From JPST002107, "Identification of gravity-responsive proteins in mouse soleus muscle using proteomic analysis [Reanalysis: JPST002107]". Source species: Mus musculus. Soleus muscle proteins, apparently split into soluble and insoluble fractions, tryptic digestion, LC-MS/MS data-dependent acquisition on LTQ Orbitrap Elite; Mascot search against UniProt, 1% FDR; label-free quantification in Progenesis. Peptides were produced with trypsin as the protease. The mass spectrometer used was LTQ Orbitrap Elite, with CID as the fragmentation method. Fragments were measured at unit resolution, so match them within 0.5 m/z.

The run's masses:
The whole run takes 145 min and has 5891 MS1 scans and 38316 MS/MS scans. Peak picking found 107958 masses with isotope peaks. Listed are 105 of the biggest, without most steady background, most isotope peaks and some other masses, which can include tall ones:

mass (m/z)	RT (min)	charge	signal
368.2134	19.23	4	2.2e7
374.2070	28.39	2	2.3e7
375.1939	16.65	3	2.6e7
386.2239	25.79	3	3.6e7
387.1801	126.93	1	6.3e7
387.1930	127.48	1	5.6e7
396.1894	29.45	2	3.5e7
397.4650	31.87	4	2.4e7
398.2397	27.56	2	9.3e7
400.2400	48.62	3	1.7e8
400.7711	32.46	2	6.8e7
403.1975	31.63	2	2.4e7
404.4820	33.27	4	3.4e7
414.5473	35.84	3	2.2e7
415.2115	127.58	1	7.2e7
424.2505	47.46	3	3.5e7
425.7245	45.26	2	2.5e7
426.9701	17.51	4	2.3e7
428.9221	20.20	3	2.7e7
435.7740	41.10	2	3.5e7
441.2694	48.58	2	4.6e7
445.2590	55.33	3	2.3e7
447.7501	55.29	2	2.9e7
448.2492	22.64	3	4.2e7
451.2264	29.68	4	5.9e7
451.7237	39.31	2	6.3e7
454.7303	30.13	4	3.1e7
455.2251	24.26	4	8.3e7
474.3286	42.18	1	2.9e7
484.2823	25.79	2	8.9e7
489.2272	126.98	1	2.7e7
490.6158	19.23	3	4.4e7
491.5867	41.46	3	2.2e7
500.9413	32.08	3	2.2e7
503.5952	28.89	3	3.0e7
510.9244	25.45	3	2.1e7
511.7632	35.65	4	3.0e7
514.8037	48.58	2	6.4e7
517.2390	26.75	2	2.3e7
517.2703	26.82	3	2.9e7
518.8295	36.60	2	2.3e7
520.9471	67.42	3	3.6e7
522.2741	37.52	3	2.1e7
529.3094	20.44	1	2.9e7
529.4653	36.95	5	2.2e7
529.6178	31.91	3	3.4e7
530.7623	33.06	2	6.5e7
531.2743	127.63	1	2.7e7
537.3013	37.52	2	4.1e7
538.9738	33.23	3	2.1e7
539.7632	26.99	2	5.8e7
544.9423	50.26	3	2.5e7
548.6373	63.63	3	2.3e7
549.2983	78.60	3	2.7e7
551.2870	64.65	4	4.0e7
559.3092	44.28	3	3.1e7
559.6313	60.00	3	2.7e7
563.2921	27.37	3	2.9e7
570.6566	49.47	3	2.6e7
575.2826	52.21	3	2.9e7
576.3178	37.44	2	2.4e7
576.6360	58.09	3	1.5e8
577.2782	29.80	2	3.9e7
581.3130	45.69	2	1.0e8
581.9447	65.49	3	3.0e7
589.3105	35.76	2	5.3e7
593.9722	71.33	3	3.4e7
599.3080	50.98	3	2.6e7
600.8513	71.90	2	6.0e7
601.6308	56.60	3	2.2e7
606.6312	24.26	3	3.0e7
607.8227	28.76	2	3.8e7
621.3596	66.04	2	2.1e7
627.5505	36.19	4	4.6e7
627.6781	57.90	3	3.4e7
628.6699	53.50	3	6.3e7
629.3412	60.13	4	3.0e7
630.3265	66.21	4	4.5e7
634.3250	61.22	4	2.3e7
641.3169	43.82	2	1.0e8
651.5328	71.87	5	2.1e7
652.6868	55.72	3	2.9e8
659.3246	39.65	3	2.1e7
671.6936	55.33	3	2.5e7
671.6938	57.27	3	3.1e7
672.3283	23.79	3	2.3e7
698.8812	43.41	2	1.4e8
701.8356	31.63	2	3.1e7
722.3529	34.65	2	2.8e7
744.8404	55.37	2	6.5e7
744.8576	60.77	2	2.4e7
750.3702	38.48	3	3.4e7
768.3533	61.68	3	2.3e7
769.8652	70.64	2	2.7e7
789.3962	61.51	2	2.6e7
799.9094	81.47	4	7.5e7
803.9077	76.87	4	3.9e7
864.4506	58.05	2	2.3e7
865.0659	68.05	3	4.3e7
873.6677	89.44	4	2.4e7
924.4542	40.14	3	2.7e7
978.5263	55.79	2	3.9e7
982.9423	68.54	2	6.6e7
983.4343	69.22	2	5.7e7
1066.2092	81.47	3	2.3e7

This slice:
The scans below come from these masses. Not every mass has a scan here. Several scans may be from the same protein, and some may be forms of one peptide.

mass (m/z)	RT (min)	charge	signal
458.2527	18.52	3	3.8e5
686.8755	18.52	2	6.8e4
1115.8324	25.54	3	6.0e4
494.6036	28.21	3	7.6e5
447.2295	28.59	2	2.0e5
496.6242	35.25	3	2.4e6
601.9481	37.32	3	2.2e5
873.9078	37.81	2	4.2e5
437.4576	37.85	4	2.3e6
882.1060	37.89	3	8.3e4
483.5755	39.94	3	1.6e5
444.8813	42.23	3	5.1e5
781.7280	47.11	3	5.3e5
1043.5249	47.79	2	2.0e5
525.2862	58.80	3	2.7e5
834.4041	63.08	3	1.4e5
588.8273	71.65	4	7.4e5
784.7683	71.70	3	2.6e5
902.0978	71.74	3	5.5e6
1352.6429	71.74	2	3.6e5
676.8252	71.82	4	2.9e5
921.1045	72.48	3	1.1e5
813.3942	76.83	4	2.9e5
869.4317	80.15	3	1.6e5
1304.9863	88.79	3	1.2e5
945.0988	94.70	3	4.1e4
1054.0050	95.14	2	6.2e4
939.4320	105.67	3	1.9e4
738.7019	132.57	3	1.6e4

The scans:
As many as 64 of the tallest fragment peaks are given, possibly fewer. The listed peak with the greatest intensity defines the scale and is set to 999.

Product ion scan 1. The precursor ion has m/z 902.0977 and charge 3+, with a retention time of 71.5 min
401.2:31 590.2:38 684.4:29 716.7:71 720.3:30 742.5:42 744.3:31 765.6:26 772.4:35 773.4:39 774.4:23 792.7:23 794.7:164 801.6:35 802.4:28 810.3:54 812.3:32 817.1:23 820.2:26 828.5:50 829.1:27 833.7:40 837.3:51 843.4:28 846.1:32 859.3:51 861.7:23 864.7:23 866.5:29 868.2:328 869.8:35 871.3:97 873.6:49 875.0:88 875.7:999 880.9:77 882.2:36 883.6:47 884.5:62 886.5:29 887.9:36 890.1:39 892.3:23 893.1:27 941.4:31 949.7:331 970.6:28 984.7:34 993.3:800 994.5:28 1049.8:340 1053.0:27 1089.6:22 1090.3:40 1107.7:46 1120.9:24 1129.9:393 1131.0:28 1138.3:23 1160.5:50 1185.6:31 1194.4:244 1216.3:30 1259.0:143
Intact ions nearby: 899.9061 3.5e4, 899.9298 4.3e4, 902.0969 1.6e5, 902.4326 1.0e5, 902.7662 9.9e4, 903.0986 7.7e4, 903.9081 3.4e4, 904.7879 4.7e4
Top hit: STEEC[+57.0215]LSYFGVSETTGLTPDQVKR, very high
Protein: Sarcoplasmic/endoplasmic reticulum calcium ATPase 1 (Atp2a1, Q8R429)
Ions assigned: 993.3 is y18++, 1129.9 is y20++, 1049.8 is y19++, 949.7 is y17++, 868.2 is y16++, 1194.4 is y21++, 794.7 is y15++, 1259.0 is y22++, 875.0 is b16++, 742.5 is y6, 720.3 is b6, 843.4 is y7

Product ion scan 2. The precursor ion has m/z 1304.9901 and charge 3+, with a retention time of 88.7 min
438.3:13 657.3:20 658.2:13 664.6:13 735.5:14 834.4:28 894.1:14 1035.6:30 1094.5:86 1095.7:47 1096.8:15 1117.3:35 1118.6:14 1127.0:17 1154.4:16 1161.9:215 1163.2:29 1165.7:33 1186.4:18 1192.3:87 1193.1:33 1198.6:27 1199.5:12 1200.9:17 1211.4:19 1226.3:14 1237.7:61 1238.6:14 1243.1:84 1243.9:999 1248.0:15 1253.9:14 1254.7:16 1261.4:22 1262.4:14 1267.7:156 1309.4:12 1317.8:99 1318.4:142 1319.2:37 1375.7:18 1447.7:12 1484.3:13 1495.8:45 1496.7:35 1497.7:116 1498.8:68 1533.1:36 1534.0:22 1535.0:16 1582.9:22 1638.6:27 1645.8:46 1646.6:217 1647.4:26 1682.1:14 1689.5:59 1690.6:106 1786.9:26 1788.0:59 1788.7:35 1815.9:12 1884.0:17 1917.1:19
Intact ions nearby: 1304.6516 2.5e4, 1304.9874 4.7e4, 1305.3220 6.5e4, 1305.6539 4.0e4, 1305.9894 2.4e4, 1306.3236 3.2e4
Top hit: [+43.0058]-AAPGPVSPEAPFDPSKPPVIEGFSPTVYSNPEGFKEK, very low
Protein: HIG1 domain family member 2A (Higd2a, Q9CQJ1), if the peptide is right
Ions assigned: 1161.9 is y21++, 1497.7 is y27++, 1317.8 is y24++, 1192.3 is y33+++, 1689.5 is y31++, 1645.8 is y30++, 1495.8 is y13, 1533.1 is y28++, 1496.7 is y13 isotope, 1035.6 is y9, 834.4 is y7, 1198.6 is y10, 1786.9 is y16, 1582.9 is y14, 1199.5 is y10 isotope

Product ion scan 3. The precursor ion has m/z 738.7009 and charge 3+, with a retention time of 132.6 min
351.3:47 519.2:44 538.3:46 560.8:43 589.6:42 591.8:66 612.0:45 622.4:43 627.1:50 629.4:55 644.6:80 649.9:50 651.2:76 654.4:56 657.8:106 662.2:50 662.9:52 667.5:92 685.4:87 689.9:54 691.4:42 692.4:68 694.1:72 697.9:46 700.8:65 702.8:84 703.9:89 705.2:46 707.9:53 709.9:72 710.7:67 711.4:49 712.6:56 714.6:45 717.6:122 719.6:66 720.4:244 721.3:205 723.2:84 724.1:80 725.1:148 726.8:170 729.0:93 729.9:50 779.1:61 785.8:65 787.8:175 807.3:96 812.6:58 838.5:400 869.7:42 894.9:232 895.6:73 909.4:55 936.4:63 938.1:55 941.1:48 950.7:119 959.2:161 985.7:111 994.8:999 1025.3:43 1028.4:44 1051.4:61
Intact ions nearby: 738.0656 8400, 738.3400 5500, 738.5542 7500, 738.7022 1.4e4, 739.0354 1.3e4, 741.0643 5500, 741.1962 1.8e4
Top hit: ILAQITGTEHLTESENDNTK, very high
Protein: PDZ and LIM domain 5 (Pdlim5, Q9CRA2)
Ions assigned: 994.8 is y18++, 838.5 is y15++, 720.4 is y6, 894.9 is y16++, 787.8 is y14++, 959.2 is y17++, 985.7 is y18-H2O++, 807.3 is y7, 936.4 is y8, 812.6 is b15++, 622.4 is b6-H2O

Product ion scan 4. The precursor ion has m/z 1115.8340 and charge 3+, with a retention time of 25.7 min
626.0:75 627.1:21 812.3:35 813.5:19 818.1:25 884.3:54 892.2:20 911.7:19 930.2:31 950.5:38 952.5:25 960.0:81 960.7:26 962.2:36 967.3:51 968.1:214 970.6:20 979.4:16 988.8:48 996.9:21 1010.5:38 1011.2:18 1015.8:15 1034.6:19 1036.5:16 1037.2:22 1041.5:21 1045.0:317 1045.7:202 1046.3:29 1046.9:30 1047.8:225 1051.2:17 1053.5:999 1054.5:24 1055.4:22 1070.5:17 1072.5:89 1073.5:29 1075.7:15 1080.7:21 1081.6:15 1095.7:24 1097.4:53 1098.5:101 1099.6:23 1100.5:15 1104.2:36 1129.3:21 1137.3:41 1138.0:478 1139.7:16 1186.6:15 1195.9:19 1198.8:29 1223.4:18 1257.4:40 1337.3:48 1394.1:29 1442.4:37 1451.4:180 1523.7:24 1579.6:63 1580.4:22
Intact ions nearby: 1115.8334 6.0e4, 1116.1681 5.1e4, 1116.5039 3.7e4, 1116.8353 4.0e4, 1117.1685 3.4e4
Top hit: GM[+15.9949]P[+15.9949]GSPGGP[+15.9949]GNDGKP[+15.9949]GPP[+15.9949]GSQGESGRP[+15.9949]GPPGPSGP[+15.9949]R, very low; GM[+15.9949]P[+15.9949]GSPGGP[+15.9949]GNDGKPGP[+15.9949]P[+15.9949]GSQGESGRP[+15.9949]GPP[+15.9949]GPSGPR, very low; GMP[+15.9949]GSP[+15.9949]GGP[+15.9949]GNDGKPGP[+15.9949]P[+15.9949]GSQGESGRP[+15.9949]GPPGPSGP[+15.9949]R, very low
The peaks do not settle the modification site.
Protein: Collagen alpha-1(III) chain (Col3a1, P08121), if the peptide is right
Ions assigned for the first candidate: 1138.0 is y24++, 1045.0 is y22++, 1072.5 is b12, 960.0 is y20++, 626.0 is y13++, 988.8 is y21++, 1337.3 is y28++, 1257.4 is b14, 950.5 is y10, 1394.1 is y30++, 1073.5 is b12 isotope, 1198.8 is b26++

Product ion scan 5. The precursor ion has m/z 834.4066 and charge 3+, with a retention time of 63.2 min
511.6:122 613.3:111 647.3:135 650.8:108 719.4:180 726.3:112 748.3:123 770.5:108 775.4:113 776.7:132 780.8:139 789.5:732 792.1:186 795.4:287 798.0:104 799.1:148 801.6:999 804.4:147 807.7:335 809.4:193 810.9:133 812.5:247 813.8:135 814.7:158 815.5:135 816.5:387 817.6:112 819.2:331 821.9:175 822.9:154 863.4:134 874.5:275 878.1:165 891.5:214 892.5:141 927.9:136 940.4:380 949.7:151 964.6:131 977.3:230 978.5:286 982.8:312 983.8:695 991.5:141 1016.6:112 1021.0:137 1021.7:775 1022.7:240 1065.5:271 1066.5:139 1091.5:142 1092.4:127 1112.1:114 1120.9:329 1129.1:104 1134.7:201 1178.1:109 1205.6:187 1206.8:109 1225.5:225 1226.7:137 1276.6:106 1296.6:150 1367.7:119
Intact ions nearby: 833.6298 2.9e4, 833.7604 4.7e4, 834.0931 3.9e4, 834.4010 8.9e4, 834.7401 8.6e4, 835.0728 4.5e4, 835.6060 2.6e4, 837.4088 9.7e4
Top hit: VRFEDGAVFLAAC[+57.0215]SSGDTDEVKK, very high
Protein: Protein phosphatase 1 regulatory subunit 12B (Ppp1r12b, Q8BG95)
Ions assigned: 801.6 is y22+++, 1021.7 is b9, 816.5 is y7-H2O, 978.5 is y9, 874.5 is b8, 1065.5 is y10, 1022.7 is b9 isotope, 1225.5 is y11, 891.5 is y8, 1134.7 is b10, 1205.6 is b11, 719.4 is y6, 814.7 is y15++, 1296.6 is y12, 892.5 is y8 isotope, 1066.5 is y10 isotope, 1226.7 is y11 isotope, 647.3 is b5, 1367.7 is y13, 775.4 is b7, 817.6 is y7-H2O isotope, 1206.8 is b11 isotope, 1178.1 is b22++, 1276.6 is b12

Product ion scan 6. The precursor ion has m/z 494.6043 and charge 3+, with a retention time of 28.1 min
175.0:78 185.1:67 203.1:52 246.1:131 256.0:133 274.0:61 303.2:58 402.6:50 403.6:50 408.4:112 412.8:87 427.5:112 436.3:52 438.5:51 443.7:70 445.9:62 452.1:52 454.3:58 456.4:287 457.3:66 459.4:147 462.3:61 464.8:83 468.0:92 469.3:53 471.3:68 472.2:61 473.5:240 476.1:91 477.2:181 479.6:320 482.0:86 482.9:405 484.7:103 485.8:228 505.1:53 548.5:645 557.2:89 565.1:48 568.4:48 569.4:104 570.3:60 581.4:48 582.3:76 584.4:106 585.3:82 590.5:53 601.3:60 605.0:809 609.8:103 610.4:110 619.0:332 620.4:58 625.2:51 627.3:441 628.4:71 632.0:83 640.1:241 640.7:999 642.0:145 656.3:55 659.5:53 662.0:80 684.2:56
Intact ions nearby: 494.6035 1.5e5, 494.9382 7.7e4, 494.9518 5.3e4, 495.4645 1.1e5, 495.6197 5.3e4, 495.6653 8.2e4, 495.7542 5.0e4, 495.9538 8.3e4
Top hit: none found

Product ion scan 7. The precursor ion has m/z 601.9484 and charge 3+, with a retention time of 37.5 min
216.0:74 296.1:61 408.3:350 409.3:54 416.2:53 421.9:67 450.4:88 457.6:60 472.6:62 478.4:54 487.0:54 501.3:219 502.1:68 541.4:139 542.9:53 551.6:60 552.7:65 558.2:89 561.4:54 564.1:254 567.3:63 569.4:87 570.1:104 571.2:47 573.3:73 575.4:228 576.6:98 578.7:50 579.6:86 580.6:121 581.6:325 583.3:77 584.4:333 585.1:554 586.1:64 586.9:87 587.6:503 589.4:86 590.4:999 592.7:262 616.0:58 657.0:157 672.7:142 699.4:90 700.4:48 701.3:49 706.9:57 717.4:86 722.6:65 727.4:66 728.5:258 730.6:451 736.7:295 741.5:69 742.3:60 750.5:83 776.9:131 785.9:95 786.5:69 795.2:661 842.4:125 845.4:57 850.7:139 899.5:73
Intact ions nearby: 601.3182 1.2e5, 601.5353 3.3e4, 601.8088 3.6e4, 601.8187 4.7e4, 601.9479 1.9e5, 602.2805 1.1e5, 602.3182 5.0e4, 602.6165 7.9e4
Top hit: not identified

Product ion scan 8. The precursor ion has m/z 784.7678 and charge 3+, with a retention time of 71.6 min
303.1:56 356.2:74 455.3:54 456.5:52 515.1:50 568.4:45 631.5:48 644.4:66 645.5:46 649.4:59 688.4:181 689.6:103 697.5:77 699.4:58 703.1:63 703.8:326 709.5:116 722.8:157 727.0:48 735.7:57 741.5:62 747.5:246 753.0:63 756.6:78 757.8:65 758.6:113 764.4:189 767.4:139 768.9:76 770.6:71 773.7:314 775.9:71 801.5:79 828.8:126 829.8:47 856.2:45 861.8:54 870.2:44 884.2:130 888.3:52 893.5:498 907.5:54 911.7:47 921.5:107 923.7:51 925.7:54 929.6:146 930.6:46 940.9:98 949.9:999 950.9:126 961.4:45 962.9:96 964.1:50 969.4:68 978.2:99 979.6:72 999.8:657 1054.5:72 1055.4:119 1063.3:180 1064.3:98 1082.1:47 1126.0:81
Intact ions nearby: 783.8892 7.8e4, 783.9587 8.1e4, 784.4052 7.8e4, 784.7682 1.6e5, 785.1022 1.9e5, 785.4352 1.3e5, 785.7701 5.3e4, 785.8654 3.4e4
Top hit: LNQVLEEEQKLVQLGQAEKR, very high
Protein: Ubiquinone biosynthesis protein COQ9, mitochondrial (Coq9, Q8K1Z0)
Ions assigned: 949.9 is y16++, 747.5 is y19+++, 764.4 is y13++, 688.4 is y6, 1063.3 is y18++, 929.6 is y8, 767.4 is b13-H2O++, 884.2 is y15-H2O++, 828.8 is y14++, 1055.4 is a9, 709.5 is y18+++, 940.9 is y16-H2O++ or y16-NH3++, 801.5 is y7, 697.5 is b6, 356.2 is b3, 699.4 is y12++, 303.1 is y2, 455.3 is b4, 925.7 is b16++, 631.5 is y5, 930.6 is y8 isotope, 568.4 is b5

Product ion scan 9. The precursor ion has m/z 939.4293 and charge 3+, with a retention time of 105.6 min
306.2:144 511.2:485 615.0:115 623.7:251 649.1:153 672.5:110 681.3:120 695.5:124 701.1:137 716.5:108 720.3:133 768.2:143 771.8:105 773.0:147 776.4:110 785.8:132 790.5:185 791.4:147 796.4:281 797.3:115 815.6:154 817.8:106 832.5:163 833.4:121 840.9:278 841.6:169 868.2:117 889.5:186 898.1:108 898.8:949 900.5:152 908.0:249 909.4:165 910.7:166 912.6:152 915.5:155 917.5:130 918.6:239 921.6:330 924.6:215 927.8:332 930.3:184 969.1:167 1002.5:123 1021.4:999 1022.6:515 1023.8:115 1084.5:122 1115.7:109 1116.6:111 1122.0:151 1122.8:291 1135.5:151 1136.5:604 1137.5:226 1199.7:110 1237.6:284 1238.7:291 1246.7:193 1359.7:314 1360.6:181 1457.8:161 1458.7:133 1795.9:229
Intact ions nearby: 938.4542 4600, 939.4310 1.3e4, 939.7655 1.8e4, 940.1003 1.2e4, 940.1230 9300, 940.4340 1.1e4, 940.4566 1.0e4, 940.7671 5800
Top hit: LDWSHNFTNMLGYTDPQFTELMR, very high
Protein: Citrate synthase, mitochondrial (Cs, Q9CZU6)
Ions assigned: 1021.4 is y8, 898.8 is b15++, 1136.5 is y9, 1022.6 is y8 isotope, 511.2 is y8++, 1359.7 is b11, 1237.6 is y10, 796.4 is y6, 840.9 is b14++, 1795.9 is b15, 1137.5 is y9 isotope, 924.6 is y7, 1246.7 is b10, 889.5 is b15-H2O++, 790.5 is b13++, 1360.6 is b11 isotope, 1457.8 is y12, 649.1 is y5, 900.5 is b7, 1135.5 is b19++, 306.2 is y2, 701.1 is y11++, 1458.7 is y12 isotope, 785.8 is y13++, 1084.5 is b18++, 797.3 is y6 isotope, 1199.7 is b20++, 1115.7 is b9

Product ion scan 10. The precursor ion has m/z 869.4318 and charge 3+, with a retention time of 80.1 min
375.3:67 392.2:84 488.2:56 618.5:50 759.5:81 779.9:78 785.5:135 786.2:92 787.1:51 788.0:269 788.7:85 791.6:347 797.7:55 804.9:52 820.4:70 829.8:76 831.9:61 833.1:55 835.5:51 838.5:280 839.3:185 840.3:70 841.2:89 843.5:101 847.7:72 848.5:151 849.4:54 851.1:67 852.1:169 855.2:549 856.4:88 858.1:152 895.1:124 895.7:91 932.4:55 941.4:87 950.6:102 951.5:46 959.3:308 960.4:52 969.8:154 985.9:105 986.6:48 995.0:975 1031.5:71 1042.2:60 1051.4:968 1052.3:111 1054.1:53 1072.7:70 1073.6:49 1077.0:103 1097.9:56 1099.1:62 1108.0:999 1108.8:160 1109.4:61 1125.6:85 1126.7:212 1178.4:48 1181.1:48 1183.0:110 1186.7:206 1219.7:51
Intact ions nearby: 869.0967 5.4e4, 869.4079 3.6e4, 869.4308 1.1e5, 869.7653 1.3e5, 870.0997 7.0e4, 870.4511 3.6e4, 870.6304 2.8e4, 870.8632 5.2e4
Top hit: SFRILAQ[+0.9840]ITGTEHLTESENDNTK with an M+1 precursor, very low
Protein: PDZ and LIM domain 5 (Pdlim5, Q9CRA2), if the peptide is right
Ions assigned: 1108.0 is y20++, 995.0 is y18++, 1051.4 is y19++, 959.3 is y17++, 838.5 is y15++, 788.0 is y14++, 895.1 is y16++, 985.9 is y18-H2O++, 950.6 is y17-H2O++, 759.5 is y13++, 1031.5 is b9, 835.5 is b15++

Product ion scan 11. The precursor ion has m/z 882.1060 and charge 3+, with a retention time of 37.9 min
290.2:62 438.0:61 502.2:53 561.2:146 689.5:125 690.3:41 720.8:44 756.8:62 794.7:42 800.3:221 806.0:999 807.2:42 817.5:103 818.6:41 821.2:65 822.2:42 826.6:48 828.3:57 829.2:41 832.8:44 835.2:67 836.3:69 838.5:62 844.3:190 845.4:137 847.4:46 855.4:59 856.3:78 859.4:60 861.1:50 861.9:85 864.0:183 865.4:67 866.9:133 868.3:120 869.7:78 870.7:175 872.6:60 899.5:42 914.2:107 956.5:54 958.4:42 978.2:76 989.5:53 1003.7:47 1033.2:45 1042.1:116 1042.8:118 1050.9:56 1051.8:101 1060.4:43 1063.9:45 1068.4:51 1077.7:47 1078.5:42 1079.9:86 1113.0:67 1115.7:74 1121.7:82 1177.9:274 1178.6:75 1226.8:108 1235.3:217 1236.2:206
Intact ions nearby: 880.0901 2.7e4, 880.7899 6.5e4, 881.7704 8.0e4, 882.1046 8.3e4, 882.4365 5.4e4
Top hit: TEKNGVQRPESGEVSDLKD[+57.0215]M[+15.9949]VPR, very low; TEKNGVQRPESGEVSDLKD[+57.0215]MVP[+15.9949]R, very low; TEKNGVQRPESGEVSDLK[+57.0215]DM[+15.9949]VPR, very low
The peaks do not settle the modification site.
Protein: Zinc finger protein with KRAB and SCAN domains 5 (Zkscan5, Q9Z1D8), if the peptide is right
Ions assigned for the first candidate: 800.3 is b15++ or y6-H2O, 866.9 is y15++, 1226.8 is b22-H2O++ or b11, 914.2 is b17++, 1121.7 is b10-H2O, 978.2 is b18++

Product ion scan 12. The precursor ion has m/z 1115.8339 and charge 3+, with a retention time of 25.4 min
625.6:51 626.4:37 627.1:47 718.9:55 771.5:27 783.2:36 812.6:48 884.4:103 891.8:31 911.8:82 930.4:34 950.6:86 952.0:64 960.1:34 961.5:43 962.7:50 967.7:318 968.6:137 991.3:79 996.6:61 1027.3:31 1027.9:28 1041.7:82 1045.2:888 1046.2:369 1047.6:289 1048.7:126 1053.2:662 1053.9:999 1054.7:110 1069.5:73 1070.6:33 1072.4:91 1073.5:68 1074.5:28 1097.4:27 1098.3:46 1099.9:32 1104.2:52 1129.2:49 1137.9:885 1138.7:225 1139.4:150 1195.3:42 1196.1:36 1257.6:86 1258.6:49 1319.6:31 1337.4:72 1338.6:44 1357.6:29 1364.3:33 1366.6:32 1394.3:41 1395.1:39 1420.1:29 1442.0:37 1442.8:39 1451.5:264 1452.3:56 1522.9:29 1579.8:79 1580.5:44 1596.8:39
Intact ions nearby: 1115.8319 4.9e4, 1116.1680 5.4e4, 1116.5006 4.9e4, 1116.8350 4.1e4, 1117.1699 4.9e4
Top hit: no peptide assigned

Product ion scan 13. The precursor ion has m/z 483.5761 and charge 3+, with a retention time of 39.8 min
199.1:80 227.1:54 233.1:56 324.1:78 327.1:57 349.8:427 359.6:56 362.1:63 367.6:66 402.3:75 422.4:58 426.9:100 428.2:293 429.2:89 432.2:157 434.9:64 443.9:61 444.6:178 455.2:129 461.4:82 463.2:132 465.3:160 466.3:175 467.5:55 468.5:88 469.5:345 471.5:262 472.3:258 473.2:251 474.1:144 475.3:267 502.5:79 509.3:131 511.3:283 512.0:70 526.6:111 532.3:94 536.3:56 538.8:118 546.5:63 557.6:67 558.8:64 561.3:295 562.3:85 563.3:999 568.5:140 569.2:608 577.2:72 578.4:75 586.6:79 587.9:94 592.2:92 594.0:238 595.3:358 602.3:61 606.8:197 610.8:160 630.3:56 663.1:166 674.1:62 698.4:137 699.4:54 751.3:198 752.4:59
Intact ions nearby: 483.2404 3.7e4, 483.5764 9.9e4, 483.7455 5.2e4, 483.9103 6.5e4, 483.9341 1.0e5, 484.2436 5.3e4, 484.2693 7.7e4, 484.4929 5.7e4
Top hit: [+43.0058]-LRDWHHEVSAR, moderate
Protein: PDZ and LIM domain 5 (Pdlim5, Q9CRA2), if the peptide is right
Ions assigned: 569.2 is y9++, 349.8 is y6++, 561.3 is y5, 428.2 is b3, 511.3 is y8++, 751.3 is b5, 444.6 is b6++, 432.2 is y4, 698.4 is y6, 509.3 is b7++, 429.2 is b3 isotope, 562.3 is y5 isotope, 602.3 is b9++, 752.4 is b5 isotope, 699.4 is y6 isotope

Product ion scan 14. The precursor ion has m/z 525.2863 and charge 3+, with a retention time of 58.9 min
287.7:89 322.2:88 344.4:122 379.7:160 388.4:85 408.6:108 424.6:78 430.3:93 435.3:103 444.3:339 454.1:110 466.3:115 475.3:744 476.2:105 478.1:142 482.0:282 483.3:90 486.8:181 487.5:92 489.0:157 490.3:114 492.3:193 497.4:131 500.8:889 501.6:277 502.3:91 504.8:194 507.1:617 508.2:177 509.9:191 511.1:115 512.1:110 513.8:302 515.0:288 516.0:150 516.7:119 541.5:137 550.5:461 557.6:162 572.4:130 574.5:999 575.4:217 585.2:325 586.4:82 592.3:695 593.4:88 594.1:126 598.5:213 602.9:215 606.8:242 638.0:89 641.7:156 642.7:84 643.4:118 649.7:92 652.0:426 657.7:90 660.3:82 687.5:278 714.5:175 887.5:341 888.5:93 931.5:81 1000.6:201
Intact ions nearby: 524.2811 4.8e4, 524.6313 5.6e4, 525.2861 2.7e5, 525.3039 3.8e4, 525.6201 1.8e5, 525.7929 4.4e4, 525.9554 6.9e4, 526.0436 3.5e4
Top hit: GELPLDYVLSPKDK, very high
Protein: SMC5-SMC6 complex localization factor protein 1 (Slf1, Q8R3P9)
Ions assigned: 574.5 is y5, 500.8 is b9++, 475.3 is y8++, 887.5 is b8, 444.3 is b8++, 687.5 is y6, 575.4 is y5 isotope, 1000.6 is b9, 714.5 is b13++, 344.4 is y6++, 888.5 is b8 isotope, 638.0 is y11++

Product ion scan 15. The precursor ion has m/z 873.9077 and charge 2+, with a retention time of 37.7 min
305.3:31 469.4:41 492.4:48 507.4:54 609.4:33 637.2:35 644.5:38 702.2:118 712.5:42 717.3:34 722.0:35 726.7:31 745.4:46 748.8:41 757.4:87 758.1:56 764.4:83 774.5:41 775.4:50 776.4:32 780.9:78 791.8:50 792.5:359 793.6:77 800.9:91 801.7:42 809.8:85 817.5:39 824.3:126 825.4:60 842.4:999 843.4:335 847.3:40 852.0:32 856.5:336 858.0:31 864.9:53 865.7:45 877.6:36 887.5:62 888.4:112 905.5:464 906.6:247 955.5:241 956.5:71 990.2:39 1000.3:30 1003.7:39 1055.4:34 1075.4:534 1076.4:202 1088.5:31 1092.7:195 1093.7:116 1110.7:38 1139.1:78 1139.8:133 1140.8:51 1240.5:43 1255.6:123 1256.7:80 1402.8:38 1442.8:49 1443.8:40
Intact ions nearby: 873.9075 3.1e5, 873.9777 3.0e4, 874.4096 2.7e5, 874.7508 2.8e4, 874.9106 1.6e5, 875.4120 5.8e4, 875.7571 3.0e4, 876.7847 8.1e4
Top hit: NTEFYHIPTHSDASK, very high
Protein: PDZ and LIM domain 5 (Pdlim5, Q9CRA2)
Ions assigned: 842.4 is y8, 905.5 is b7, 792.5 is b6, 843.4 is y8 isotope, 906.6 is b7 isotope, 955.5 is y9, 1092.7 is y10, 824.3 is y8-H2O, 1255.6 is y11, 702.2 is y12++, 1093.7 is y10 isotope, 888.4 is b7-NH3, 800.9 is b14++, 757.4 is b13++ or y13-H2O++, 764.4 is a6, 1256.7 is y11 isotope, 793.6 is b6 isotope, 956.5 is y9 isotope, 887.5 is b7-H2O, 864.9 is prec-H2O++, 775.4 is b6-NH3, 745.4 is y7, 1240.5 is b10, 1402.8 is y12, 637.2 is b5-H2O, 776.4 is b6-NH3 isotope, 305.3 is y3

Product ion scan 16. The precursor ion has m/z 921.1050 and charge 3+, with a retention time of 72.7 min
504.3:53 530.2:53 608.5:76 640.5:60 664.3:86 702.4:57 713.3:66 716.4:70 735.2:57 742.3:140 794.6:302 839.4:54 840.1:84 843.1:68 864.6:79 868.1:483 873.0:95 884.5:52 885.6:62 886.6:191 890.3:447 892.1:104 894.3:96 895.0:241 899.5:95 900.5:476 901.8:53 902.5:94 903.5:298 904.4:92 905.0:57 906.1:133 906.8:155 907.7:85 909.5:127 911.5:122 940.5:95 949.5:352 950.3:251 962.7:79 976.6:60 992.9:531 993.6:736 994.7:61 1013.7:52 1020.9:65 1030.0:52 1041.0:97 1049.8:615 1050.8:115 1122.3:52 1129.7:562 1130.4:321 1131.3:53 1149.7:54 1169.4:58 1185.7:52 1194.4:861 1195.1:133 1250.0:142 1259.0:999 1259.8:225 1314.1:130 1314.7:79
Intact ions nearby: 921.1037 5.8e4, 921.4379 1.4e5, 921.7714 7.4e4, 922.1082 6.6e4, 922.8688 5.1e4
Top hit: [+57.0215]-STEEC[+57.0215]LSYFGVSETTGLTPDQVKR, low; STE[+57.0215]EC[+57.0215]LSYFGVSETTGLTPDQVKR, very low; STEE[+57.0215]C[+57.0215]LSYFGVSETTGLTPDQVKR, very low
The peaks do not settle the modification site.
Protein: Sarcoplasmic/endoplasmic reticulum calcium ATPase 1 (Atp2a1, Q8R429), if the peptide is right
Ions assigned for the first candidate: 1259.0 is y22++, 1194.4 is y21++, 1049.8 is y19++, 1129.7 is y20++, 992.9 is y18++, 868.1 is y16++, 949.5 is y17++, 794.6 is y15++, 903.5 is b16++, 742.3 is y6, 894.3 is b16-H2O++, 940.5 is y17-H2O++, 664.3 is b5, 608.5 is y11++, 716.4 is y13++, 504.3 is b4, 1013.7 is y9

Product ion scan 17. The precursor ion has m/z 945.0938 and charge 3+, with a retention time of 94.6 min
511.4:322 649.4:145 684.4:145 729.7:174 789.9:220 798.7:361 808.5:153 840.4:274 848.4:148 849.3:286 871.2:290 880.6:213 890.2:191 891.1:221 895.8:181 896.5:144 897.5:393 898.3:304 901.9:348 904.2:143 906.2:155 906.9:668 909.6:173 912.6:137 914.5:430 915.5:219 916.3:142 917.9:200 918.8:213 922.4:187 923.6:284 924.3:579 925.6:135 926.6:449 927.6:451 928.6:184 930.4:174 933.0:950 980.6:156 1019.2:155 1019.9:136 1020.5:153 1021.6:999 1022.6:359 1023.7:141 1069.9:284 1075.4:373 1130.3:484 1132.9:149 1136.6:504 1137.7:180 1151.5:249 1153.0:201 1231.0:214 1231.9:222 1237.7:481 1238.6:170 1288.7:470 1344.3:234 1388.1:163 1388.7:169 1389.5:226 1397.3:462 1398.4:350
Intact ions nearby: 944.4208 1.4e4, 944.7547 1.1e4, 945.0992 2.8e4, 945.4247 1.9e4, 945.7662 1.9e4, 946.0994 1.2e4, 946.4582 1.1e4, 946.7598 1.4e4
Top hit: LDWSHN[+0.9840]FTNM[+15.9949]LGYTDPQFTELMR, low; LDWSHNFTN[+0.9840]M[+15.9949]LGYTDPQFTELMR, very low
The peaks do not settle the modification site.
Protein: Citrate synthase, mitochondrial (Cs, Q9CZU6), if the peptide is right
Ions assigned for the first candidate: 1021.6 is y8, 906.9 is b15++, 924.3 is y7, 1136.6 is y9, 1237.7 is y10, 798.7 is b13++, 1022.6 is y8 isotope, 511.4 is y8++, 849.3 is b14++, 789.9 is b13-H2O++, 1137.7 is y9 isotope, 729.7 is y12++, 1238.6 is y10 isotope, 649.4 is y5, 1019.9 is b17++

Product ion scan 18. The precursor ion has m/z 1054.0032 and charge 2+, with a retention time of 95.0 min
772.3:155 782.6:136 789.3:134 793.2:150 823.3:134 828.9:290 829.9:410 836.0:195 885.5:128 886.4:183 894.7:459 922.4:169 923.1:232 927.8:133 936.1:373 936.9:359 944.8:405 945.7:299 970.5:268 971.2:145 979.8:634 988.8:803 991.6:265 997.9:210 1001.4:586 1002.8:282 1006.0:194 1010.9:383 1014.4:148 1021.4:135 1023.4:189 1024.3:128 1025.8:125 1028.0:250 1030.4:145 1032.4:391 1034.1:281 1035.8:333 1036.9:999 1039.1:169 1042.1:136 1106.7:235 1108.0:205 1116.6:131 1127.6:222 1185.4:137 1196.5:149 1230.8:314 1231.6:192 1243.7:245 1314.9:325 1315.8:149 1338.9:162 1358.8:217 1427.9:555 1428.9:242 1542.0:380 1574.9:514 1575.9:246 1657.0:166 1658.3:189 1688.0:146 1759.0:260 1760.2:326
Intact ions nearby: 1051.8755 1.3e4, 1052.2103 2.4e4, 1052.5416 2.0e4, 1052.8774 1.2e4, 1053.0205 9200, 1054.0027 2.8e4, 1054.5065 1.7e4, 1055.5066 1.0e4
Top hit: [+57.0215]-YKAISEELDHALNDMTSI, low; YK[+57.0215]AISEELDHALNDMTSI, very low
The peaks do not settle the modification site.
Protein: Tropomyosin alpha-1 chain (Tpm1, P58771), if the peptide is right
Ions assigned for the first candidate: 988.8 is b17++, 1001.4 is y9, 1427.9 is b12, 1574.9 is y14, 894.7 is b15++, 1542.0 is b13, 1760.2 is y16 isotope, 1314.9 is b11, 991.6 is b8, 1759.0 is y16, 1575.9 is y14 isotope, 1243.7 is b10, 1428.9 is b12 isotope, 1106.7 is b9, 1358.8 is y12, 1657.0 is b14, 1315.8 is b11 isotope, 1688.0 is y15, 1116.6 is y10

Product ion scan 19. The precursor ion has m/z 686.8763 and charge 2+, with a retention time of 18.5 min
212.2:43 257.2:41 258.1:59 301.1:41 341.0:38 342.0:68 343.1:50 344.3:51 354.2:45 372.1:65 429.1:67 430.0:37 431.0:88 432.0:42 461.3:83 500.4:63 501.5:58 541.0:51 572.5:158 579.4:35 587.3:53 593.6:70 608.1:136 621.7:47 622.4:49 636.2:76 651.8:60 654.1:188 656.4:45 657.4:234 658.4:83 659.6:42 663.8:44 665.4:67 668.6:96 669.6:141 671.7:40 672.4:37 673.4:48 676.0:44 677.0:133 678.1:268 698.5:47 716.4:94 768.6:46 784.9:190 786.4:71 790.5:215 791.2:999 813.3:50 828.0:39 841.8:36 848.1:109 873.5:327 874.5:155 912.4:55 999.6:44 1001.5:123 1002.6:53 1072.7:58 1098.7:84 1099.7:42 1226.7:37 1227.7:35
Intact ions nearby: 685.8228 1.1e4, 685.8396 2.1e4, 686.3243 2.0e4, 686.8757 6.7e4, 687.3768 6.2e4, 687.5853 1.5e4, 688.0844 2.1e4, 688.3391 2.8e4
Top hit: ASAAAKSEPVSVQK, very high
Protein: PDZ and LIM domain 5 (Pdlim5, Q9CRA2)
Ions assigned: 873.5 is y8, 678.1 is prec-H2O++, 657.4 is y6, 572.5 is y11++, 874.5 is y8 isotope, 608.1 is y12++, 1001.5 is y9, 716.4 is b8, 1098.7 is b12, 658.4 is y6 isotope, 461.3 is y4, 786.4 is y7, 372.1 is b5, 500.4 is b6, 258.1 is y2-NH3, 1072.7 is y10, 912.4 is b10, 587.3 is b7, 1002.6 is y9 isotope, 813.3 is b9, 698.5 is b8-H2O, 354.2 is b5-H2O, 999.6 is b11, 212.2 is b3-H2O, 1099.7 is b12 isotope, 301.1 is b4, 257.2 is y2-H2O, 1226.7 is b13, 1227.7 is b13 isotope

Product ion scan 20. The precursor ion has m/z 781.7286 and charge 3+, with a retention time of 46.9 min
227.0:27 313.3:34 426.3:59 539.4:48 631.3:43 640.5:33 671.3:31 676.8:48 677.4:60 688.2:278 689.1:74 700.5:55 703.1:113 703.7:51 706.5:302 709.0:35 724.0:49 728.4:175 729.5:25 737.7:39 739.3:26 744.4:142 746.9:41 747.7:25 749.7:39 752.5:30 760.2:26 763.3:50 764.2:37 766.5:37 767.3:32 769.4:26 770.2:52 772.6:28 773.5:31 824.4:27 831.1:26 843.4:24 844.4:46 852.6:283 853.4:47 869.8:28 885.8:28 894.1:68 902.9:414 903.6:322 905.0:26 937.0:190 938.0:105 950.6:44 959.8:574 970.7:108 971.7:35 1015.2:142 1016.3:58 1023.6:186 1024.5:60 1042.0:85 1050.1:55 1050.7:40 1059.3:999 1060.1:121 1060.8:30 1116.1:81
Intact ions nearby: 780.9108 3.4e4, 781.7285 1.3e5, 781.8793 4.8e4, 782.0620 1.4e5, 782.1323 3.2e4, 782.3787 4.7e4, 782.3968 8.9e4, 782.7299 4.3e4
Top hit: ILAQITGTEHLTESEN[+0.9840]DNTKK, low; ILAQITGTEHLTESENDN[+0.9840]TKK, very low
The peaks do not settle the modification site.
Protein: PDZ and LIM domain 5 (Pdlim5, Q9CRA2), if the peptide is right
Ions assigned for the first candidate: 1059.3 is y19++, 959.8 is y17++, 902.9 is y16++, 706.5 is y19+++, 852.6 is y15++, 1023.6 is y18++, 744.4 is y20+++, 426.3 is b4, 539.4 is b5, 709.0 is y12++, 773.5 is y13++, 227.0 is b2

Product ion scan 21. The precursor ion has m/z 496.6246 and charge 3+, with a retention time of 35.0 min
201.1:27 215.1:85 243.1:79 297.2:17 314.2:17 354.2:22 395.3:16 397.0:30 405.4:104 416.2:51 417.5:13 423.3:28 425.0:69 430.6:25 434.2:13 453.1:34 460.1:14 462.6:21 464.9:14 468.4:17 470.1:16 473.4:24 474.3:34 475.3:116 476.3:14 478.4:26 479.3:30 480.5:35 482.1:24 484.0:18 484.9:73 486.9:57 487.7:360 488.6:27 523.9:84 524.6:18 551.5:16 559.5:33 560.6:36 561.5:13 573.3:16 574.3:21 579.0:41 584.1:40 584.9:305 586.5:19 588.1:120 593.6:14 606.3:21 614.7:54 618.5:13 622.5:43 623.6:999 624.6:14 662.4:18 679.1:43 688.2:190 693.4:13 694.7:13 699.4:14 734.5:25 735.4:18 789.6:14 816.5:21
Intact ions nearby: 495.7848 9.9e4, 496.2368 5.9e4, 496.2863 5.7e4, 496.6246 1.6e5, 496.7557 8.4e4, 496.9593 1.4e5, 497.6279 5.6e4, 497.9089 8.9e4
Top hit: LKQDPPIIH[+57.0215]ELK, very low; LKQDPPIIHE[+57.0215]LK, very low
The peaks do not settle the modification site.
Protein: DnaJ homolog subfamily B member 4 (Dnajb4, Q9D832), if the peptide is right
Ions assigned for the first candidate: 623.6 is y10++, 688.2 is y11++, 405.4 is y6++

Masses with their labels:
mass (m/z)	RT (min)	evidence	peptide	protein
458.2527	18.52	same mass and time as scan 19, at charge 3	ASAAAKSEPVSVQK	Pdlim5
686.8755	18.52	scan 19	ASAAAKSEPVSVQK	Pdlim5
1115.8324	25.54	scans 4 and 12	GM[+15.9949]P[+15.9949]GSPGGP[+15.9949]GNDGKP[+15.9949]GPP[+15.9949]GSQGESGRP[+15.9949]GPPGPSGP[+15.9949]R (only a guess)	Col3a1, if the peptide is right
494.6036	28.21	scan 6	not assigned	-
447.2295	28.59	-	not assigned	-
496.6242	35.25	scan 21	LKQDPPIIH[+57.0215]ELK (only a guess)	Dnajb4, if the peptide is right
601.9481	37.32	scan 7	not assigned	-
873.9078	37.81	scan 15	NTEFYHIPTHSDASK	Pdlim5
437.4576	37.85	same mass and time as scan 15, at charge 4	NTEFYHIPTHSDASK	Pdlim5
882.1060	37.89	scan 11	TEKNGVQRPESGEVSDLKD[+57.0215]M[+15.9949]VPR (only a guess)	Zkscan5, if the peptide is right
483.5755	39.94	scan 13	[+43.0058]-LRDWHHEVSAR (uncertain)	Pdlim5, if the peptide is right
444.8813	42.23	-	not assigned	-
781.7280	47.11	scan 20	ILAQITGTEHLTESEN[+0.9840]DNTKK (only a guess)	Pdlim5, if the peptide is right
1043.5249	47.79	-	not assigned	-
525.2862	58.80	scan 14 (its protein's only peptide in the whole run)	GELPLDYVLSPKDK	Slf1 (rests on one peptide)
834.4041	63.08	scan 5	VRFEDGAVFLAAC[+57.0215]SSGDTDEVKK	Ppp1r12b
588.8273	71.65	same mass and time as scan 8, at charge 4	LNQVLEEEQKLVQLGQAEKR	Coq9
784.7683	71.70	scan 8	LNQVLEEEQKLVQLGQAEKR	Coq9
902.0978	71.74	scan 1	STEEC[+57.0215]LSYFGVSETTGLTPDQVKR	Atp2a1
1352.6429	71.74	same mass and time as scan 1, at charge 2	STEEC[+57.0215]LSYFGVSETTGLTPDQVKR	Atp2a1
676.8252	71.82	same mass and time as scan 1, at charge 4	STEEC[+57.0215]LSYFGVSETTGLTPDQVKR	Atp2a1
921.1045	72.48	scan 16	[+57.0215]-STEEC[+57.0215]LSYFGVSETTGLTPDQVKR (only a guess)	Atp2a1, if the peptide is right
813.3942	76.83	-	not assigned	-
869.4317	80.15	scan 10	SFRILAQ[+0.9840]ITGTEHLTESENDNTK with an M+1 precursor (only a guess)	Pdlim5, if the peptide is right
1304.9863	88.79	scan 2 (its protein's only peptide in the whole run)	[+43.0058]-AAPGPVSPEAPFDPSKPPVIEGFSPTVYSNPEGFKEK (only a guess)	Higd2a, if the peptide is right (rests on one peptide)
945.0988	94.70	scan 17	LDWSHN[+0.9840]FTNM[+15.9949]LGYTDPQFTELMR (only a guess)	Cs, if the peptide is right
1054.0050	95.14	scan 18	[+57.0215]-YKAISEELDHALNDMTSI (only a guess)	Tpm1, if the peptide is right
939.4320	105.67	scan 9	LDWSHNFTNMLGYTDPQFTELMR	Cs
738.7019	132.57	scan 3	ILAQITGTEHLTESENDNTK	Pdlim5

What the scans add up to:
- Scans 3, 15 and 19: 3 peptides of PDZ and LIM domain 5 (Pdlim5, Q9CRA2). These scans cover residues 84-97, 124-138 and 162-181 of its 214 residues. Scans 10, 13 and 20 may belong here too.